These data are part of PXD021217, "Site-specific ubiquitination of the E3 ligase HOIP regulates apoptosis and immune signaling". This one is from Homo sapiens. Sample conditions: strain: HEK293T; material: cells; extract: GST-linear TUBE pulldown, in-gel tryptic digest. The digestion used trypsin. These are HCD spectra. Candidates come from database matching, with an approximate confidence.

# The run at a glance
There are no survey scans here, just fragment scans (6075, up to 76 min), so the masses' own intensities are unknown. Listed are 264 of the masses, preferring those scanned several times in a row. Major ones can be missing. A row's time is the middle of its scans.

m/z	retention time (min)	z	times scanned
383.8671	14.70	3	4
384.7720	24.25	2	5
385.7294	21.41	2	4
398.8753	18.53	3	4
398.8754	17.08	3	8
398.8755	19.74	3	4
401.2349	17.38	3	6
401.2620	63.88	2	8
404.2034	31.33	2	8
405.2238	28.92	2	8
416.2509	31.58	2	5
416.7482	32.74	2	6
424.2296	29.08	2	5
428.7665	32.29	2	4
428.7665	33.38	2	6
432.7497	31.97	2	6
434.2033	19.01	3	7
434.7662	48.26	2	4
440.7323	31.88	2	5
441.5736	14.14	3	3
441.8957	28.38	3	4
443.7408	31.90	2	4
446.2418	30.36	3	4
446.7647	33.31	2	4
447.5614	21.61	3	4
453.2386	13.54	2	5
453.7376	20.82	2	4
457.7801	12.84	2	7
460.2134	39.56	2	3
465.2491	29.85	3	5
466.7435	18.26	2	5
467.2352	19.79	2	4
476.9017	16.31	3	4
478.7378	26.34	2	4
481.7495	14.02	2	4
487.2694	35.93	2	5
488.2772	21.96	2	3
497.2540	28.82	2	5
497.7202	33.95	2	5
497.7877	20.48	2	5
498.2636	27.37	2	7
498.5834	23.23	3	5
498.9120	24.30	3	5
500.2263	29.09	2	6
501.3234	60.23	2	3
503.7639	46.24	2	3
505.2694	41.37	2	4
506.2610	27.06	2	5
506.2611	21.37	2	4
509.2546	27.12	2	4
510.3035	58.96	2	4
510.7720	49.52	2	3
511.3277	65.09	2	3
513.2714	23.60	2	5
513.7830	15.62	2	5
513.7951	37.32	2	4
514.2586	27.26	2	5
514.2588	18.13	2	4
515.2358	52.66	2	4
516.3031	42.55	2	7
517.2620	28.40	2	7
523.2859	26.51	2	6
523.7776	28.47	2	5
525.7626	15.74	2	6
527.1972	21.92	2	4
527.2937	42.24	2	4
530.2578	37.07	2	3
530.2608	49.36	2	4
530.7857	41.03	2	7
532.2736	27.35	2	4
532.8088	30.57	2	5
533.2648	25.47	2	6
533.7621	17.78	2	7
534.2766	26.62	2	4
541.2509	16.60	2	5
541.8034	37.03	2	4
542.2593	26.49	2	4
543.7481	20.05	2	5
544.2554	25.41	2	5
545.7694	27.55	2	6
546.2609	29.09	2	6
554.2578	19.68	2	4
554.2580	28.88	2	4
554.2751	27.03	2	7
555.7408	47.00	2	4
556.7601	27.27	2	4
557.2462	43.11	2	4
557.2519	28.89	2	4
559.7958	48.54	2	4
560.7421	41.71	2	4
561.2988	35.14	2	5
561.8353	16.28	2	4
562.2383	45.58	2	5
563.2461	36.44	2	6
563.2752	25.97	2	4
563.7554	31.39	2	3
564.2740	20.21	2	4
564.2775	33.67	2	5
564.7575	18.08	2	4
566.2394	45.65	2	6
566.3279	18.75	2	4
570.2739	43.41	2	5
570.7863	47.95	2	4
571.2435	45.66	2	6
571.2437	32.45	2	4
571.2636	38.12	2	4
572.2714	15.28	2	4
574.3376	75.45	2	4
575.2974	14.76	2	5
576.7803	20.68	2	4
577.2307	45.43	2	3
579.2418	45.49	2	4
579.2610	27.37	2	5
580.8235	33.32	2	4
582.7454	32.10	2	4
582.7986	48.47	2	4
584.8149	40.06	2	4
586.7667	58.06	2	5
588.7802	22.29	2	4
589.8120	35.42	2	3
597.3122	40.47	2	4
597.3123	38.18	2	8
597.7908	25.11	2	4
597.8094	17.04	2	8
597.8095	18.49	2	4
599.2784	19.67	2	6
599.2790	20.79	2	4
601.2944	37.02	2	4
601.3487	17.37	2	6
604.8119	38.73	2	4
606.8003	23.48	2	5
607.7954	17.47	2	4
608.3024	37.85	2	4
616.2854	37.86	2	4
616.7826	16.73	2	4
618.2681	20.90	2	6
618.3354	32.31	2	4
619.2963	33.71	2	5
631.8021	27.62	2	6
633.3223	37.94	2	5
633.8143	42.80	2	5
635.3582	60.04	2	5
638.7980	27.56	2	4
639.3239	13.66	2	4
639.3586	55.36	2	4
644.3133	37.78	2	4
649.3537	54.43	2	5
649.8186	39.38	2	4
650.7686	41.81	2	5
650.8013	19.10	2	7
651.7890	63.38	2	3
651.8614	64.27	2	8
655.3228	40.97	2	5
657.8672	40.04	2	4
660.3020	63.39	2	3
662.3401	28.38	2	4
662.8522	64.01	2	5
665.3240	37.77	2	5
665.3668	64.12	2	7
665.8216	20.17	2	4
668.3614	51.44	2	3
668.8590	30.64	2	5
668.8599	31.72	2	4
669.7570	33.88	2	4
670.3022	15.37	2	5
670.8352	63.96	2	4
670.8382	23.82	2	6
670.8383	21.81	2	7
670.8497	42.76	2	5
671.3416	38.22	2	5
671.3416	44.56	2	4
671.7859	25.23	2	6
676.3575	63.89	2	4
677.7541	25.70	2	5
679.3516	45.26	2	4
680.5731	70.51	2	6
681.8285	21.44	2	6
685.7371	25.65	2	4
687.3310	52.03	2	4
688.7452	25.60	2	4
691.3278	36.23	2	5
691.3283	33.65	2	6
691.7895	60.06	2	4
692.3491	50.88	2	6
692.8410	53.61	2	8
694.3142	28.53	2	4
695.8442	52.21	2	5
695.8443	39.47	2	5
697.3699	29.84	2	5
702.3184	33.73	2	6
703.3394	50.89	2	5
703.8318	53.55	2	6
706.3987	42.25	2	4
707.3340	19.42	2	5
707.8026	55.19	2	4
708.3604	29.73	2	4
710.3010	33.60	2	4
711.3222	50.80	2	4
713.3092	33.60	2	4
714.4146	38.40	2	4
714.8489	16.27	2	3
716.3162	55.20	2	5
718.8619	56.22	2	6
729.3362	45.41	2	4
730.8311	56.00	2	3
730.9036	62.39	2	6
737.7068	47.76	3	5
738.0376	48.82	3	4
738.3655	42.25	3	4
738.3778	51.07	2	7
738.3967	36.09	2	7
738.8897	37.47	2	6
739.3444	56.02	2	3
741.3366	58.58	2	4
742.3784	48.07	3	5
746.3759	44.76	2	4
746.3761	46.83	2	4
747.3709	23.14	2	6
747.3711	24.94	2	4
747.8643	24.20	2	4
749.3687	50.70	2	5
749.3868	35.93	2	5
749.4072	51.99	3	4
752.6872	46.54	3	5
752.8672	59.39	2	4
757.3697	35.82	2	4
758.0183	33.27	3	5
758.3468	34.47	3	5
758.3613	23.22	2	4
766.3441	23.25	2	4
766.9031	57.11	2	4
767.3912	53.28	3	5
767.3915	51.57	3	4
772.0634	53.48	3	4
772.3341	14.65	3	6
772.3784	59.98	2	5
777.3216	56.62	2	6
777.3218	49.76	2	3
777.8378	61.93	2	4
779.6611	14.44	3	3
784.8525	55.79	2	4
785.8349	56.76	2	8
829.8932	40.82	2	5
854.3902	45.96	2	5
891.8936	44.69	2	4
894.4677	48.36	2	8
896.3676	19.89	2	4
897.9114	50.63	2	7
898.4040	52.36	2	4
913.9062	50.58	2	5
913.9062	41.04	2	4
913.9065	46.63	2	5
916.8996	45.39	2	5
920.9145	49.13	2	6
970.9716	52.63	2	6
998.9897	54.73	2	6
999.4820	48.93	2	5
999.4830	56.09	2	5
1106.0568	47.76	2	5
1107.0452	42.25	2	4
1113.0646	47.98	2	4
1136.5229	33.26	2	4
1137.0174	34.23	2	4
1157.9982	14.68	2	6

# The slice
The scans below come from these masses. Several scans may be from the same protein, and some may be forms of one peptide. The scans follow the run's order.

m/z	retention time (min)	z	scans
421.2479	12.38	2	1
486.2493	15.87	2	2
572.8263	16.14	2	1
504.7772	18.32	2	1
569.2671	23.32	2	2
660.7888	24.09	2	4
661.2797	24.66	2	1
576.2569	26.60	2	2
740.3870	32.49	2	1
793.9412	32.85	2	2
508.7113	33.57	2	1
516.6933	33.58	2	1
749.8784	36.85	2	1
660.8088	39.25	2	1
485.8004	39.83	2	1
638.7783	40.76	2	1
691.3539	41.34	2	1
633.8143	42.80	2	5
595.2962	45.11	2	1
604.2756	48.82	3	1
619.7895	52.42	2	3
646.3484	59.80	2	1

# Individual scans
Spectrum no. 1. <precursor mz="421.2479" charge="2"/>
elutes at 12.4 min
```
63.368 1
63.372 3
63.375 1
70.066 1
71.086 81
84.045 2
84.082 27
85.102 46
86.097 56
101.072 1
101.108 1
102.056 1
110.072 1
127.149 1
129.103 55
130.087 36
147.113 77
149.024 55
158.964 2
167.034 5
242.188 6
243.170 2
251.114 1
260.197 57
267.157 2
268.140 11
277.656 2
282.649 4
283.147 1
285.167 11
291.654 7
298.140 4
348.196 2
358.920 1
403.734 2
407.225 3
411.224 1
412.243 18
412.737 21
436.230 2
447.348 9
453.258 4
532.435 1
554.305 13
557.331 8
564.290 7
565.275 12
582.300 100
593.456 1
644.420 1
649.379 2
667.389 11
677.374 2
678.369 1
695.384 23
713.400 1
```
Candidate sequences:
1) QRPAEIK (confidence 95%)
Protein: Keratin, type I cytoskeletal 14 (KRT14, P02533) (or a close relative), a common contaminant
What each peak is: P immonium at 70.066, E-H2O immonium at 84.045, K-NH3 immonium at 84.082, L/I immonium at 86.097, a1 at 101.072, K immonium at 101.108, E immonium at 102.056, y1-H2O at 129.103, y1-NH3 at 130.087, y1 at 147.113, y2-H2O at 242.188, y2-NH3 at 243.170, y2 at 260.197, b2-H2O at 267.157, b2-NH3 at 268.140, b5-H2O^2 at 282.649, b2 at 285.167, b5^2 at 291.654, int. PAE at 298.140, b6^2 at 348.196, int. PAEI at 411.224, p-H2O^2 at 412.243, p-NH3^2 at 412.737, b4-NH3 at 436.230, b4 at 453.258, a5 at 554.305, y5 at 557.331, b5-H2O at 564.290, b5-NH3 at 565.275, b5 at 582.300, a6 at 667.389, b6-H2O at 677.374, b6 at 695.384

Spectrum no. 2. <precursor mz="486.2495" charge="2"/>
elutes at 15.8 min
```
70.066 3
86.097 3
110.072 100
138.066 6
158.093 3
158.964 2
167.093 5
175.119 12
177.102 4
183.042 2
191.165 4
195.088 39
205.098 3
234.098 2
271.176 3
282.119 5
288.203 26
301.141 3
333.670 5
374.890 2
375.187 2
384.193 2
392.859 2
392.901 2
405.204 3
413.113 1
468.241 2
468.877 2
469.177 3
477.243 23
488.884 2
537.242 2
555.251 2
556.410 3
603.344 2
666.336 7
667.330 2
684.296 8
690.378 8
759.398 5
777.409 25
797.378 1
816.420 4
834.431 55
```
Candidate sequences:
1) HGSSSVELR (confidence 99%)
Protein: Filaggrin-2 (FLG2, Q5D862), a common contaminant
What each peak is: L/I immonium at 86.097, H immonium at 110.072, y1-NH3 at 158.093, a2 at 167.093, y1 at 175.119, b2 at 195.088, y2-NH3 at 271.176, b3 at 282.119, y2 at 288.203, p-H2O^2 at 477.243, b6-H2O at 537.242, b6 at 555.251, y5 at 603.344, b7 at 684.296, y6 at 690.378, y7-H2O at 759.398, y7 at 777.409, b8 at 797.378, y8-H2O at 816.420, y8 at 834.431

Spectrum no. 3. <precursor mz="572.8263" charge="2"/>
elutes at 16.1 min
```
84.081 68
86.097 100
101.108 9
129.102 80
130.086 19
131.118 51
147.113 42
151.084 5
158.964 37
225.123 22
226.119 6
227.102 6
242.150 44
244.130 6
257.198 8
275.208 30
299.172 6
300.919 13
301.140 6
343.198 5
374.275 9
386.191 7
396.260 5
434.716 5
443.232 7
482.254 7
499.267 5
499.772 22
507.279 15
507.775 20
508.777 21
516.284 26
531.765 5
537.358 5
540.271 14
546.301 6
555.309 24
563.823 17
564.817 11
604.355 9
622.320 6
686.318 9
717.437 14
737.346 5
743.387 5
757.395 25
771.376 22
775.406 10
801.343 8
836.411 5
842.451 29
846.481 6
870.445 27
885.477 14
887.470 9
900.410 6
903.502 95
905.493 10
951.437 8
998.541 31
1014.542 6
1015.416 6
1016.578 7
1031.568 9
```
Candidate sequences: no confident match

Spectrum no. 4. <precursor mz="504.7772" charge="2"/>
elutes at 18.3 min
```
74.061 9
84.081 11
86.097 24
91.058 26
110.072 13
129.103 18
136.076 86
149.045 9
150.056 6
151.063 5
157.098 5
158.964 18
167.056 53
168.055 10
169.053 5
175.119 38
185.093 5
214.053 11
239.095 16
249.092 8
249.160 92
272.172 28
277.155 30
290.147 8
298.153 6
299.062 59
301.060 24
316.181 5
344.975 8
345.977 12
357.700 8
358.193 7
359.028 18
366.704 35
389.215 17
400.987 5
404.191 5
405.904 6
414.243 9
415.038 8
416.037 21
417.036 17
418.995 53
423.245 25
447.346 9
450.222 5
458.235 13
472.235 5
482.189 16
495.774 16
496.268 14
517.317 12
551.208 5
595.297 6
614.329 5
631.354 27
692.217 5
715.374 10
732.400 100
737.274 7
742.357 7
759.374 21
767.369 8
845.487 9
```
Candidate sequences:
1) YLTNKVDR (confidence 99%)
Protein: Phosphoribosylformylglycinamidine synthase (PFAS, O15067)
What each peak is: T immonium at 74.061, K-NH3 immonium at 84.081, L/I immonium at 86.097, Y immonium at 136.076, y1 at 175.119, a2 at 249.160, b2 at 277.155, y2 at 290.147, y5^2 at 316.181, y6-H2O^2 at 357.700, y6-NH3^2 at 358.193, y6^2 at 366.704, y3 at 389.215, y7-H2O^2 at 414.243, y7^2 at 423.245, p-H2O^2 at 495.774, p-NH3^2 at 496.268, y5-NH3 at 614.329, y5 at 631.354, y6-NH3 at 715.374, y6 at 732.400, y7 at 845.487

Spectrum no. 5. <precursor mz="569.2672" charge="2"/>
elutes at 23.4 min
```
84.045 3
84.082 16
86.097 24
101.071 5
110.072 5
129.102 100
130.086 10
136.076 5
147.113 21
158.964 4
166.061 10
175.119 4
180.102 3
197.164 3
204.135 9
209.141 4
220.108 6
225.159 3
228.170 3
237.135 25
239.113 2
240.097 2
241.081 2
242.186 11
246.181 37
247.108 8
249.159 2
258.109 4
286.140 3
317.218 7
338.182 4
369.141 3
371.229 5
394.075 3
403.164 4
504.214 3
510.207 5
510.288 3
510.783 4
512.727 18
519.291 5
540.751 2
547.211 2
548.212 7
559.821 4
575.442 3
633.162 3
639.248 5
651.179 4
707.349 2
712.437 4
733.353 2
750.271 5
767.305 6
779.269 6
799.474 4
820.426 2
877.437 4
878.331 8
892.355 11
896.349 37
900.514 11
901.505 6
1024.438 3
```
Candidate sequences:
1) LKEQEC[+45.9877]DVK (confidence 90%)
Protein: Arginase-1 (ARG1, P05089)
What each peak is: E-H2O immonium at 84.045, K-NH3 immonium at 84.082, L/I immonium at 86.097, Q immonium at 101.071, y1-H2O at 129.102, y1-NH3 at 130.086, y1 at 147.113, b2-NH3 at 225.159, y2-H2O at 228.170, b2 at 242.186, y2 at 246.181, b3 at 371.229, int. EC[+45.9877]D at 394.075, y8-NH3^2 at 504.214, y4 at 510.207, y8^2 at 512.727, y5 at 639.248, y6 at 767.305, y7-H2O at 878.331, b7 at 892.355, y7 at 896.349, y8 at 1024.438

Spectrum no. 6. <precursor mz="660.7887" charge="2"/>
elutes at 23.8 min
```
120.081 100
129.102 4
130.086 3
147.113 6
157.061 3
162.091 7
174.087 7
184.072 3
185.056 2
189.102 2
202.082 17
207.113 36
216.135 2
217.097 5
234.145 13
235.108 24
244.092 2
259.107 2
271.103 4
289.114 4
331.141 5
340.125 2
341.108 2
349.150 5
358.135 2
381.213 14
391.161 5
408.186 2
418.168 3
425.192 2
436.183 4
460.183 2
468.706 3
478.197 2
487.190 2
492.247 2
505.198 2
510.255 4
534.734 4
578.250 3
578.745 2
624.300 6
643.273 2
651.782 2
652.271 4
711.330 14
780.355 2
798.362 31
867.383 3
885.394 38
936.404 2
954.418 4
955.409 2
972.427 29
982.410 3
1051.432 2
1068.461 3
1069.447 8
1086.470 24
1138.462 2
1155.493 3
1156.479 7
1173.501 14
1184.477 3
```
Candidate sequences:
1) FSNSSSSNEFSK (confidence 99%)
Protein: Filaggrin-2 (FLG2, Q5D862), a common contaminant
What each peak is: F immonium at 120.081, y1-H2O at 129.102, y1-NH3 at 130.086, y1 at 147.113, int. SN-CO at 174.087, int. SN-H2O at 184.072, int. SN at 202.082, a2 at 207.113, y2-H2O at 216.135, b2-H2O at 217.097, y2 at 234.145, b2 at 235.108, int. NE at 244.092, int. SNS-H2O at 271.103, int. SNS at 289.114, b3-H2O at 331.141, b3 at 349.150, y3 at 381.213, int. NEF at 391.161, a4 at 408.186, b4-H2O at 418.168, b4 at 436.183, int. SNEF at 478.197, y4-H2O at 492.247, y4 at 510.255, y10-H2O^2 at 534.734, y11-H2O^2 at 578.250, y11-NH3^2 at 578.745, y5 at 624.300, p-H2O^2 at 651.782, p-NH3^2 at 652.271, y6 at 711.330, y7-H2O at 780.355, y7 at 798.362, y8-H2O at 867.383, y8 at 885.394, y9-H2O at 954.418, y9 at 972.427, y10-H2O at 1068.461, y10-NH3 at 1069.447, y10 at 1086.470, y11-H2O at 1155.493, y11-NH3 at 1156.479, y11 at 1173.501

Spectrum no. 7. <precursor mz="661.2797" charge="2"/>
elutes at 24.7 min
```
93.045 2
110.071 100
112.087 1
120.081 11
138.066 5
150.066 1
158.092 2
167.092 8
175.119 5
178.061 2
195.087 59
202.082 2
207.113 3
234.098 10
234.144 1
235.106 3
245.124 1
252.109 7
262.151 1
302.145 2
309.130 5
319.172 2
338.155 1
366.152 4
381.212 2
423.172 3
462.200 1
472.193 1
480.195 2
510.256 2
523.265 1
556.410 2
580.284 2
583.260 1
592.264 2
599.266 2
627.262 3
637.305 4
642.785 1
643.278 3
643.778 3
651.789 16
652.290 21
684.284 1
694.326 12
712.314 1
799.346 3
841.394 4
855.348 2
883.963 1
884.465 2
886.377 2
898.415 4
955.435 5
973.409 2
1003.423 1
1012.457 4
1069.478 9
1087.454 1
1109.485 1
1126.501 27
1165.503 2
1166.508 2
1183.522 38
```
Compared with scan 6, the neutral mass is about 0.98 Da heavier. Shared peaks include that scan's b2, y2, y3 and y4. Moved by the same mass: scan 6's y6 to 712.314, y7 to 799.346, y8 to 886.377, y9 to 973.409, y10 to 1087.454.
Candidate sequences:
1) FSNSSSSN(+0.98)EFSK (confidence 85%)
Protein: Filaggrin-2 (FLG2, Q5D862), a common contaminant
What each peak is: F immonium at 120.081, a2 at 207.113, y2 at 234.144, b2 at 235.106, y3 at 381.212, y4 at 510.256, y6 at 712.314, y7 at 799.346, y8 at 886.377, y9 at 973.409, y10 at 1087.454

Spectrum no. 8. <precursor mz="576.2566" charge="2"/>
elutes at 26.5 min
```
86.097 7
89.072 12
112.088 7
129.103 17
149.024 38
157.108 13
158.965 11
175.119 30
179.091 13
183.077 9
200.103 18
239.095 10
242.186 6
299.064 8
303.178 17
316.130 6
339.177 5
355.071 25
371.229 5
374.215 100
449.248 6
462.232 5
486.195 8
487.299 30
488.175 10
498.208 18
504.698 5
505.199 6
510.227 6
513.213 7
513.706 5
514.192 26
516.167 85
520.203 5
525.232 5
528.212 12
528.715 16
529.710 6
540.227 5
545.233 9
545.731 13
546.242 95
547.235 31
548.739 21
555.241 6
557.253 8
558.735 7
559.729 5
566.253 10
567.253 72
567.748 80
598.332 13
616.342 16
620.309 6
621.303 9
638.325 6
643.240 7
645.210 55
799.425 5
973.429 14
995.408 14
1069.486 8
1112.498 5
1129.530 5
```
Candidate sequences: no confident match

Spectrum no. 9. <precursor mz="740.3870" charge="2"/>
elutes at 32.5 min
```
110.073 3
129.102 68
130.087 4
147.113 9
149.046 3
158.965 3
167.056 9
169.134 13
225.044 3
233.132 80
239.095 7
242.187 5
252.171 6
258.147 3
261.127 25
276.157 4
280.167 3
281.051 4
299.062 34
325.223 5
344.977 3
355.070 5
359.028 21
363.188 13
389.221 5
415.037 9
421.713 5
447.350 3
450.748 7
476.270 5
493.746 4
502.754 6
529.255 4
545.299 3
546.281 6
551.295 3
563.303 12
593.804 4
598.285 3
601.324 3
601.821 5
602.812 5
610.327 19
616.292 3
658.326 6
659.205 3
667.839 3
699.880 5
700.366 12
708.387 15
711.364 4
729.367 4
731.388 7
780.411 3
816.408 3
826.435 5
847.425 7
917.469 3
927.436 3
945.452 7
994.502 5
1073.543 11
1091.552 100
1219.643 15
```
Candidate sequences:
1) M(+15.99)IKPFFHSLSEK (confidence 99%)
Protein: Thioredoxin (TXN, P10599)
What each peak is: H immonium at 110.073, y1-H2O at 129.102, y1-NH3 at 130.087, y1 at 147.113, a2 at 233.132, int. IK at 242.187, y2-H2O at 258.147, b2 at 261.127, y2 at 276.157, b3-CH4SO at 325.223, y3 at 363.188, b3 at 389.221, y4 at 476.270, b8-H2O^2 at 493.746, b8^2 at 502.754, int. PFFH at 529.255, y5-H2O at 545.299, y9^2 at 546.281, y5 at 563.303, b10-H2O^2 at 593.804, y10-H2O^2 at 601.324, b10^2 at 602.812, y10^2 at 610.327, int. PFFHS at 616.292, b11-H2O^2 at 658.326, y6 at 700.366, p-CH4SO^2 at 708.387, int. PFFHSL at 729.367, p-H2O^2 at 731.388, b6 at 780.411, y7 at 847.425, b7 at 917.469, y8 at 994.502, y9-H2O at 1073.543, y9 at 1091.552, y10 at 1219.643

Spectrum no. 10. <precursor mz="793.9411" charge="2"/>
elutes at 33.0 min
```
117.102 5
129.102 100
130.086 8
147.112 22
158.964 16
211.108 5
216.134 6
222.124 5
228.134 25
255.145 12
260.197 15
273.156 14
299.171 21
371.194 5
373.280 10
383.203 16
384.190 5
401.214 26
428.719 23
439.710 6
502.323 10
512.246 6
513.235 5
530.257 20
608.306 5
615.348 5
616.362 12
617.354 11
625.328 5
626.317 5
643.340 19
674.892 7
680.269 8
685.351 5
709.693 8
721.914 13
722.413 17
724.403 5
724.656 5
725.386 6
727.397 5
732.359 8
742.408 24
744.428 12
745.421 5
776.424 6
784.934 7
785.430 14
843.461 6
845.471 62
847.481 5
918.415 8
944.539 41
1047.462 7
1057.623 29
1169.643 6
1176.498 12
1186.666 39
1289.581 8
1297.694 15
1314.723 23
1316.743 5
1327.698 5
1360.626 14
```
Candidate sequences:
1) KENKELTLENQIK (confidence 90%)
Protein: Probable JmjC domain-containing histone demethylation protein 2C (JMJD1C, Q15652)
What each peak is: y1-H2O at 129.102, y1-NH3 at 130.086, y1 at 147.112, y2 at 260.197, b6-H2O at 724.403, b6-NH3 at 725.386, y6-NH3 at 727.397, b6 at 742.408, y6 at 744.428, p-H2O^2 at 784.934, p-NH3^2 at 785.430, b7 at 843.461, y7 at 845.471

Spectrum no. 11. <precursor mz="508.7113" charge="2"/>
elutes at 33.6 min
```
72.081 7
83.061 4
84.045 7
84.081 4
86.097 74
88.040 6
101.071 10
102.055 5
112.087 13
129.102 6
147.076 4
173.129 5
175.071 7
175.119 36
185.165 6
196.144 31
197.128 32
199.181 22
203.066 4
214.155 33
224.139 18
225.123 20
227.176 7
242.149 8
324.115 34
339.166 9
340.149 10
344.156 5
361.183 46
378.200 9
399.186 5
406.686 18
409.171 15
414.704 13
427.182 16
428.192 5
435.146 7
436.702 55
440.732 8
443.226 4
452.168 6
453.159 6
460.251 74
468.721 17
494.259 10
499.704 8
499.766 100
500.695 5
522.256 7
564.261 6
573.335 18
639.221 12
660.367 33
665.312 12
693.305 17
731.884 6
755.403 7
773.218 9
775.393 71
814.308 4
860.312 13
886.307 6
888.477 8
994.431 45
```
Candidate sequences:
1) LLEGEEC(+45.99)R with a sodium ion in place of a proton (+21.982 Da) (unlocalised) (confidence 40%)
Protein: Keratin, type II cytoskeletal 2 epidermal (KRT2, P35908) (or a close relative), a common contaminant, if the peptide is right
What each peak is: E-H2O immonium at 84.045, L/I immonium at 86.097, E immonium at 102.055, R-NH3 immonium at 112.087, y1 at 175.119, a2 at 199.181, b2 at 227.176, y2 at 324.115, b3 at 378.200, y3-H2O at 435.146, y7^2 at 452.168, y3 at 453.159, p-H2O^2 at 499.704, b5 at 564.261, y5 at 639.221, a6 at 665.312, b6 at 693.305, y6-NH3 at 773.218, y7-NH3 at 886.307

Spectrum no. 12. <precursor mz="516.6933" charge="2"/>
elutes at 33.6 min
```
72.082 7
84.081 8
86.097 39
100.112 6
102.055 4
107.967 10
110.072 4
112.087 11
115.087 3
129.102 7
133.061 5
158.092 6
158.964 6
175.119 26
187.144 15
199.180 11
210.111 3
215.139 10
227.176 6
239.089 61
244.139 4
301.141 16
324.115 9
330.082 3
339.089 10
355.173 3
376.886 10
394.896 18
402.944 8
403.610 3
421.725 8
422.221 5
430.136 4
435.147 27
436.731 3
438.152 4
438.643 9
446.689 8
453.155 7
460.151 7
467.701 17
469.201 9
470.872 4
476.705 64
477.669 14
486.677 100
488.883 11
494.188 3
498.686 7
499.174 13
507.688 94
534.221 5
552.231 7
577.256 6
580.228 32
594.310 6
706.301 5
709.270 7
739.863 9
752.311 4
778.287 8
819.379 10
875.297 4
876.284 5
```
Candidate sequences:
1) LLEGEEC(+45.99)R, carrying a calcium ion in place of two protons (+37.947 Da) at an undetermined site (confidence 40%)
Protein: Keratin, type II cytoskeletal 2 epidermal (KRT2, P35908) (or a close relative), a common contaminant, if the peptide is right
What each peak is: L/I immonium at 86.097, E immonium at 102.055, R-NH3 immonium at 112.087, y1-NH3 at 158.092, y1 at 175.119, a2 at 199.180, b2 at 227.176, y2 at 324.115, y5-H2O^2 at 330.082, y5^2 at 339.089, y6^2 at 403.610, y3-H2O at 435.147, y3 at 453.155, y7^2 at 460.151, p-H2O^2 at 507.688, a5 at 552.231, b5 at 580.228, b6 at 709.270

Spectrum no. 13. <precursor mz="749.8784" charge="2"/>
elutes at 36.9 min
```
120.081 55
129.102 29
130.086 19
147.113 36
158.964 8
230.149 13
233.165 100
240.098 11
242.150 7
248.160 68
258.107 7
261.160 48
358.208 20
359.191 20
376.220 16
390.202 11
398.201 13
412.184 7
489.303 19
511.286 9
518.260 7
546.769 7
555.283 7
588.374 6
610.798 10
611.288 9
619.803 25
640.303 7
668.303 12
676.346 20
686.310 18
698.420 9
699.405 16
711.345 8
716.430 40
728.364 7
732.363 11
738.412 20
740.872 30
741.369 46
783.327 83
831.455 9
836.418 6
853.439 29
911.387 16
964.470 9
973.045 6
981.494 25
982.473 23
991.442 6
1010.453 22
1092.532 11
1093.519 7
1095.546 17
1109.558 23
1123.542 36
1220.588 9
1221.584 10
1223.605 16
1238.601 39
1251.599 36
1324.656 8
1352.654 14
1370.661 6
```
Candidate sequences:
1) FIKWYNAWNEK (confidence 98%)
Protein: C-X-C motif chemokine 14 (CXCL14, O95715)
What each peak is: F immonium at 120.081, y1-H2O at 129.102, y1-NH3 at 130.086, y1 at 147.113, a2 at 233.165, b2 at 261.160, y3 at 390.202, b8-NH3^2 at 546.769, b8^2 at 555.283, y9-H2O^2 at 610.798, y9-NH3^2 at 611.288, y9^2 at 619.803, b10-NH3^2 at 668.303, y10^2 at 676.346, b5 at 738.412, p-H2O^2 at 740.872, p-NH3^2 at 741.369, b8-NH3 at 1092.532, b8 at 1109.558, y9-H2O at 1220.588, y9-NH3 at 1221.584, b9 at 1223.605, y9 at 1238.601, a10 at 1324.656, b10 at 1352.654

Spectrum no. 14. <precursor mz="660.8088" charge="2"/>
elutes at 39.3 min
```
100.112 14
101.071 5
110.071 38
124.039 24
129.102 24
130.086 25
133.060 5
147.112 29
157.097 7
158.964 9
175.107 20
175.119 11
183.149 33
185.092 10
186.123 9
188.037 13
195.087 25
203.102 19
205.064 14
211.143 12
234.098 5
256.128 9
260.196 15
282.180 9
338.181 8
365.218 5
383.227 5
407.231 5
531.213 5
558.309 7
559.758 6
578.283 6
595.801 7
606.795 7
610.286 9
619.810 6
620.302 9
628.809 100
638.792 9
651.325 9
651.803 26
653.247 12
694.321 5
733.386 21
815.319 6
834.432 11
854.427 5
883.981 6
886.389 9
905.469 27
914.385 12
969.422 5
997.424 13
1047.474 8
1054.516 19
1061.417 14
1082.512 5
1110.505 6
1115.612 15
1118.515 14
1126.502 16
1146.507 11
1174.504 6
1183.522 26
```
Candidate sequences:
1) TTAENEFVM(+15.99)LK with a sodium ion in place of a proton (+21.982 Da); the site is not settled (confidence 90%)
Protein: Keratin, type II cytoskeletal 5 (KRT5, P13647) (or a close relative), a common contaminant
What each peak is: y1-H2O at 129.102, y1-NH3 at 130.086, y1 at 147.112, a2 at 175.107, b2-H2O at 185.092, b2 at 203.102, b3-H2O at 256.128, y2 at 260.196, y3 at 407.231, y9^2 at 559.758, y10-CH4SO^2 at 578.283, y10^2 at 610.286, p-CH4SO^2 at 628.809, p-H2O^2 at 651.803, b7 at 815.319, a8 at 886.389, b8 at 914.385, b9-CH4SO at 997.424, y8 at 1047.474, y9-CH4SO at 1054.516, b9 at 1061.417, b10-CH4SO at 1110.505, y9 at 1118.515, a10 at 1146.507, b10 at 1174.504

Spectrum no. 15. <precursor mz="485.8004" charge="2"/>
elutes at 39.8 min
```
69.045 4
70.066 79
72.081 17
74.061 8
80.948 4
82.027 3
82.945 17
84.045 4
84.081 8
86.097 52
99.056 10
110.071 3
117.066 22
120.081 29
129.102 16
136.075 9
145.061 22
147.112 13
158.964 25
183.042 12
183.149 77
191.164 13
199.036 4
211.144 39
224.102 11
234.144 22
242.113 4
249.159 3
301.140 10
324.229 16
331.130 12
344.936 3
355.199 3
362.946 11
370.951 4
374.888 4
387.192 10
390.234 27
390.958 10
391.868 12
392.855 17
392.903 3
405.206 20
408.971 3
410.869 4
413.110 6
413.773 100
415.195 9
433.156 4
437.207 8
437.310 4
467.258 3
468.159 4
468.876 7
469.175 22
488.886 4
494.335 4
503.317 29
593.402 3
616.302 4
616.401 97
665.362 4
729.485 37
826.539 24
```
Candidate sequences:
1) GSPILLGVSK (confidence 99%)
Protein: Interleukin-37 (IL37, Q9NZH6)
What each peak is: P immonium at 70.066, V immonium at 72.081, K-NH3 immonium at 84.081, L/I immonium at 86.097, a2 at 117.066, y1-H2O at 129.102, b2 at 145.061, y1 at 147.112, int. PI-CO at 183.149, int. PI at 211.144, b3-H2O at 224.102, y2 at 234.144, b3 at 242.113, int. PIL at 324.229, b4 at 355.199, y4 at 390.234, y8^2 at 413.773, int. PILL at 437.310, int. PILLG at 494.335, y5 at 503.317, int. PILLGV at 593.402, y6 at 616.401, y7 at 729.485, y8 at 826.539

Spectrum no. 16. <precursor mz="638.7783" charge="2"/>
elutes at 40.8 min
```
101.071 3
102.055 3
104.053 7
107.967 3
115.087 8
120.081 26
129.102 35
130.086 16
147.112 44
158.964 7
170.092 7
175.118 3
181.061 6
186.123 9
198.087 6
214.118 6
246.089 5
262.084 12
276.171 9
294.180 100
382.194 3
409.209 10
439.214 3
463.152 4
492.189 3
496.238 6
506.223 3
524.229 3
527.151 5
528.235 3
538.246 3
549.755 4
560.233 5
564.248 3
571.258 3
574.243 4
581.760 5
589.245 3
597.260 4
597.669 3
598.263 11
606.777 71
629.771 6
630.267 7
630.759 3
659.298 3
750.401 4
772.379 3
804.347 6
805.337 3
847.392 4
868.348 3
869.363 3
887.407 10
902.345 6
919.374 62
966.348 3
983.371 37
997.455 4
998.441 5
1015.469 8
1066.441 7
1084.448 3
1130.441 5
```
Candidate sequences:
1) NM(+15.99)QDLVEDFK and a sodium ion in place of a proton (+21.982 Da), position not fixed by the fragments (confidence 90%)
Protein: Keratin, type II cytoskeletal 5 (KRT5, P13647) (or a close relative), a common contaminant
What each peak is: Q immonium at 101.071, E immonium at 102.055, M immonium at 104.053, F immonium at 120.081, y1-H2O at 129.102, y1-NH3 at 130.086, y1 at 147.112, b2-CH4SO at 198.087, b2 at 262.084, y2-H2O at 276.171, y2 at 294.180, y3 at 409.209, b4-CH4SO at 463.152, b4 at 527.151, y4 at 538.246, y9-CH4SO^2 at 549.755, y9^2 at 581.760, p-CH4SO^2 at 606.777, p-H2O^2 at 629.771, p-NH3^2 at 630.267, y6 at 750.401, b7-CH4SO at 804.347, b7 at 868.348, y7 at 887.407, b8-CH4SO at 919.374, b8-NH3 at 966.348, b8 at 983.371, y8-H2O at 997.455, y8-NH3 at 998.441, y8 at 1015.469, b9-CH4SO at 1066.441, b9 at 1130.441

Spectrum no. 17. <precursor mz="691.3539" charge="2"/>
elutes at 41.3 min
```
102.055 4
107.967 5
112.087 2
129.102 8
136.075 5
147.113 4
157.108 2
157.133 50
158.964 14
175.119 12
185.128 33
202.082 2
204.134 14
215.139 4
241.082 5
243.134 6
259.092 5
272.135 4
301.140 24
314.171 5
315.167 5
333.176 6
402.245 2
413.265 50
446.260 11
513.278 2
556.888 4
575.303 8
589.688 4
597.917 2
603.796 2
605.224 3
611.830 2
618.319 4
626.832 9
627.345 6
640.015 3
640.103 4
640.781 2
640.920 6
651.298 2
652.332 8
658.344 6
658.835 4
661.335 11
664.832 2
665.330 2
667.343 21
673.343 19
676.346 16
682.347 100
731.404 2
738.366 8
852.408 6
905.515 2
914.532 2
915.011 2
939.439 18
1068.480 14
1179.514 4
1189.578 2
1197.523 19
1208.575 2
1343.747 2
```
Candidate sequences:
1) EIKIEISELNR with a calcium ion in place of two protons (+37.947 Da) (unlocalised) (confidence 65%)
Protein: Keratin, type II cytoskeletal 2 epidermal (KRT2, P35908) (or a close relative), a common contaminant, if the peptide is right
What each peak is: a1 at 102.055, R-NH3 immonium at 112.087, y1-H2O at 157.108, y1 at 175.119, a2 at 215.139, b2 at 243.134, y2-NH3 at 272.135, y3 at 402.245, y4-H2O at 513.278, y5 at 618.319, y10^2 at 626.832, b5 at 651.298, p-H2O^2 at 682.347, y6 at 731.404, b10-H2O at 1189.578

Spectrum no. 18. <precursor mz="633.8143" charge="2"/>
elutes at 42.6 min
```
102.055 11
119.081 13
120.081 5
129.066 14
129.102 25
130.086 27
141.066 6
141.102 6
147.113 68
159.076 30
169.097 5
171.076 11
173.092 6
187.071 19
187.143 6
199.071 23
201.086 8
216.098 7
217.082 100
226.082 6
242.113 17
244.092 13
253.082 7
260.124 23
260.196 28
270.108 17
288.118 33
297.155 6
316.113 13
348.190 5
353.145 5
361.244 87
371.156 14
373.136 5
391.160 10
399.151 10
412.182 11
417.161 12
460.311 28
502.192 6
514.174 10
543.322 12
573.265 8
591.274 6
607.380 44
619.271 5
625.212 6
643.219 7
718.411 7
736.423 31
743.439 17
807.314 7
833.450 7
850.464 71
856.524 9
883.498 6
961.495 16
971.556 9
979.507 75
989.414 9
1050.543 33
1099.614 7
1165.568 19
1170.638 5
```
Candidate sequences:
1) TGETNDFELLK (confidence 99%)
Protein: Putative RRN3-like protein RRN3P2 (RRN3P2, A6NIE6)
What each peak is: E immonium at 102.055, F immonium at 120.081, y1-H2O at 129.102, y1-NH3 at 130.086, b2-H2O at 141.066, y1 at 147.113, b2 at 159.076, a3 at 260.124, y2 at 260.196, b3-H2O at 270.108, b3 at 288.118, b4-H2O at 371.156, y8-H2O at 961.495, y8 at 979.507, b9-H2O at 989.414, y10 at 1165.568

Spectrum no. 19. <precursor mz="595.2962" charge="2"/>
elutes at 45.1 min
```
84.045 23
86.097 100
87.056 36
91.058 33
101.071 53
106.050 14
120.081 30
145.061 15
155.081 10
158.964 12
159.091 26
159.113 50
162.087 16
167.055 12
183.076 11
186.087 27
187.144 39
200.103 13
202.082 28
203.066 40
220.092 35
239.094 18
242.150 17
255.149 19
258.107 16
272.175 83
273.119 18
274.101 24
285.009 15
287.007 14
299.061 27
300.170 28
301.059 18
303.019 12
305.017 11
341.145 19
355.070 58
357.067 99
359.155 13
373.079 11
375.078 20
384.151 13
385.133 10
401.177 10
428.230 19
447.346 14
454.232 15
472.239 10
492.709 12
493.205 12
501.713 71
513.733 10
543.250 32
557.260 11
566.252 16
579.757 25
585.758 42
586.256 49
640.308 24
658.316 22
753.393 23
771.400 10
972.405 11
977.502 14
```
Candidate sequences:
1) WIQETIQANS (confidence 99%)
Protein: Kallikrein-5 (KLK5, Q9Y337)
What each peak is: E-H2O immonium at 84.045, L/I immonium at 86.097, N immonium at 87.056, Q immonium at 101.071, y1 at 106.050, W immonium at 159.091, y2-H2O at 202.082, y2-NH3 at 203.066, y2 at 220.092, a2 at 272.175, y3-H2O at 273.119, y3-NH3 at 274.101, b2 at 300.170, int. QET-H2O at 341.145, int. QET at 359.155, y4-H2O at 401.177, b3 at 428.230, int. IQET at 472.239, b5-H2O at 640.308, b5 at 658.316, b6-H2O at 753.393, b6 at 771.400

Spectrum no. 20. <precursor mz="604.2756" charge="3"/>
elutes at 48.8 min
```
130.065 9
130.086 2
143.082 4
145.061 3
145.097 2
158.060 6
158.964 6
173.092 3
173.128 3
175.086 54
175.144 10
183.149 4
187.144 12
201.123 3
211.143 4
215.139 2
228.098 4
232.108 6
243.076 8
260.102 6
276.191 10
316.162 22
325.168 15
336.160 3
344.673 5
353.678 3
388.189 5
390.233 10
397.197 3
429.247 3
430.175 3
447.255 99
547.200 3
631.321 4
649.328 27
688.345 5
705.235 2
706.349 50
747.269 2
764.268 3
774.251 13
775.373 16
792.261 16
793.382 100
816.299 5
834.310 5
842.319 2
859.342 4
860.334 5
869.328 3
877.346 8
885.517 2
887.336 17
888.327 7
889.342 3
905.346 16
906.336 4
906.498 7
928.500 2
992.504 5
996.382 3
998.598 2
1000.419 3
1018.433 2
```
Candidate sequences: no reliable match

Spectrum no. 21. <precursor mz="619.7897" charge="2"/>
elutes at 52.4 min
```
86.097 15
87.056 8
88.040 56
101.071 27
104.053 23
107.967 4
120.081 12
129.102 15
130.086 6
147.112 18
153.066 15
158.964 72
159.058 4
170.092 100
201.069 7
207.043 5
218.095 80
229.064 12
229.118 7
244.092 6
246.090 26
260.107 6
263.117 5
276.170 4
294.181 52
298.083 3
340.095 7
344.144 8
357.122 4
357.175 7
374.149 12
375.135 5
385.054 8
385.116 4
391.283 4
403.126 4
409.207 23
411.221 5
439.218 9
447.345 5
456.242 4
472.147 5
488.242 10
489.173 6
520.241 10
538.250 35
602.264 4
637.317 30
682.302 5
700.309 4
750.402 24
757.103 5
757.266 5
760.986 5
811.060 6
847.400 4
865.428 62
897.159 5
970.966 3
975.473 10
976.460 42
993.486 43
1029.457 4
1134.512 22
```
Compared with scan 16, this peptide measures about 37.98 Da lighter. Shared peaks include that scan's y1, y2, y3, y4 and y6. Shifted by that mass: scan 16's b4 to 489.173.
Candidate sequences:
1) NMQDLVEDFK (confidence 99%)
Protein: Keratin, type II cytoskeletal 5 (KRT5, P13647) (or a close relative), a common contaminant
What each peak is: L/I immonium at 86.097, a1 at 87.056, D immonium at 88.040, Q immonium at 101.071, M immonium at 104.053, F immonium at 120.081, y1-H2O at 129.102, y1-NH3 at 130.086, y1 at 147.112, a2 at 218.095, b2-NH3 at 229.064, int. DL at 229.118, int. QD at 244.092, b2 at 246.090, int. MQ at 260.107, y2-H2O at 276.170, y2 at 294.181, int. VED at 344.144, b3-NH3 at 357.122, int. QDL at 357.175, b3 at 374.149, int. MQD at 375.135, y3 at 409.207, int. QDLV at 456.242, b4-NH3 at 472.147, y8-H2O^2 at 488.242, b4 at 489.173, y4-H2O at 520.241, y4 at 538.250, b5 at 602.264, y5 at 637.317, y6 at 750.402, y7 at 865.428, y8-H2O at 975.473, y8-NH3 at 976.460, y8 at 993.486

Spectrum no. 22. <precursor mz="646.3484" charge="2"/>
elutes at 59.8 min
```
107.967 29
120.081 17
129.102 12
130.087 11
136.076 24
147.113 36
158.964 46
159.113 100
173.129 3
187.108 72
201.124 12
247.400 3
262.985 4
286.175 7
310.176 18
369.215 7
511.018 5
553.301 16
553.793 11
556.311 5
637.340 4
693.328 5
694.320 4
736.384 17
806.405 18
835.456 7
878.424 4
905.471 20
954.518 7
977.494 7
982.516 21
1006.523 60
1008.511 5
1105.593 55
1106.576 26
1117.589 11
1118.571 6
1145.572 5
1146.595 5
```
Candidate sequences:
1) SVVTVIDVFYK, carrying a sodium ion in place of a proton (+21.982 Da) at an undetermined site (confidence 90%)
Protein: Filaggrin-2 (FLG2, Q5D862), a common contaminant
What each peak is: F immonium at 120.081, y1-H2O at 129.102, y1-NH3 at 130.087, Y immonium at 136.076, y1 at 147.113, a2 at 159.113, int. VT-CO at 173.129, b2 at 187.108, int. VT at 201.124, b3 at 286.175, y2 at 310.176, b4-H2O at 369.215, y9^2 at 553.301, y4 at 556.311, p-H2O^2 at 637.340, y5 at 693.328, b7 at 736.384, y6 at 806.405, b8 at 835.456, y7 at 905.471, b9 at 982.516, y8 at 1006.523, y9 at 1105.593, a10 at 1117.589, b10 at 1145.572

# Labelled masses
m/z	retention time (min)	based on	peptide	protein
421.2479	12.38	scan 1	QRPAEIK	KRT14 (or a close relative), a contaminant
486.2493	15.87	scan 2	HGSSSVELR	FLG2, a contaminant
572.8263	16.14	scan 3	no label	-
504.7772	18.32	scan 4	YLTNKVDR	PFAS
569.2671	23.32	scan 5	LKEQEC[+45.9877]DVK	ARG1
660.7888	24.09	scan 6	FSNSSSSNEFSK	FLG2, a contaminant
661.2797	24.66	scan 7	FSNSSSSN(+0.98)EFSK	FLG2, a contaminant
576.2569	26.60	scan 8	no label	-
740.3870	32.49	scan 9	M(+15.99)IKPFFHSLSEK	TXN
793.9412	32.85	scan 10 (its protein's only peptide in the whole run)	KENKELTLENQIK	JMJD1C (rests on one peptide)
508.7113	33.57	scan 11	LLEGEEC(+45.99)R, carrying a sodium ion in place of a proton (+21.982 Da) at an undetermined site (only a guess)	KRT2 (or a close relative), a contaminant, if the peptide is right
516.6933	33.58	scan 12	LLEGEEC(+45.99)R with a calcium ion in place of two protons (+37.947 Da); the site is not settled (only a guess)	KRT2 (or a close relative), a contaminant, if the peptide is right
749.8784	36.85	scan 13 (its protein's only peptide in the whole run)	FIKWYNAWNEK	CXCL14 (rests on one peptide)
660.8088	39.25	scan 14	TTAENEFVM(+15.99)LK + a sodium ion in place of a proton (+21.982 Da) (site open)	KRT5 (or a close relative), a contaminant
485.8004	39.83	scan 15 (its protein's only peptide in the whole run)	GSPILLGVSK	IL37 (rests on one peptide)
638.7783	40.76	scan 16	NM(+15.99)QDLVEDFK + a sodium ion in place of a proton (+21.982 Da) (site open)	KRT5 (or a close relative), a contaminant
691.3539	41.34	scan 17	EIKIEISELNR and a calcium ion in place of two protons (+37.947 Da), position not fixed by the fragments (uncertain)	KRT2 (or a close relative), a contaminant, if the peptide is right
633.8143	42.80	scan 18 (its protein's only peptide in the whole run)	TGETNDFELLK	RRN3P2 (rests on one peptide)
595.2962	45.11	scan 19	WIQETIQANS	KLK5
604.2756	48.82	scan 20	no label	-
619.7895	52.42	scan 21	NMQDLVEDFK	KRT5 (or a close relative), a contaminant
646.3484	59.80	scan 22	SVVTVIDVFYK with a sodium ion in place of a proton (+21.982 Da) (unlocalised)	FLG2, a contaminant

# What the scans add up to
- Scans 2, 6, 7 and 22: 3 peptides of Filaggrin-2 (FLG2, Q5D862), a common contaminant. These scans cover residues 7-17, 197-205 and 404-415 of its 2391 residues.
- Scans 14, 16 and 21: 2 peptides of Keratin, type II cytoskeletal 5 (KRT5, P13647), a common contaminant. These scans cover residues 246-255 and 266-276 of its 590 residues.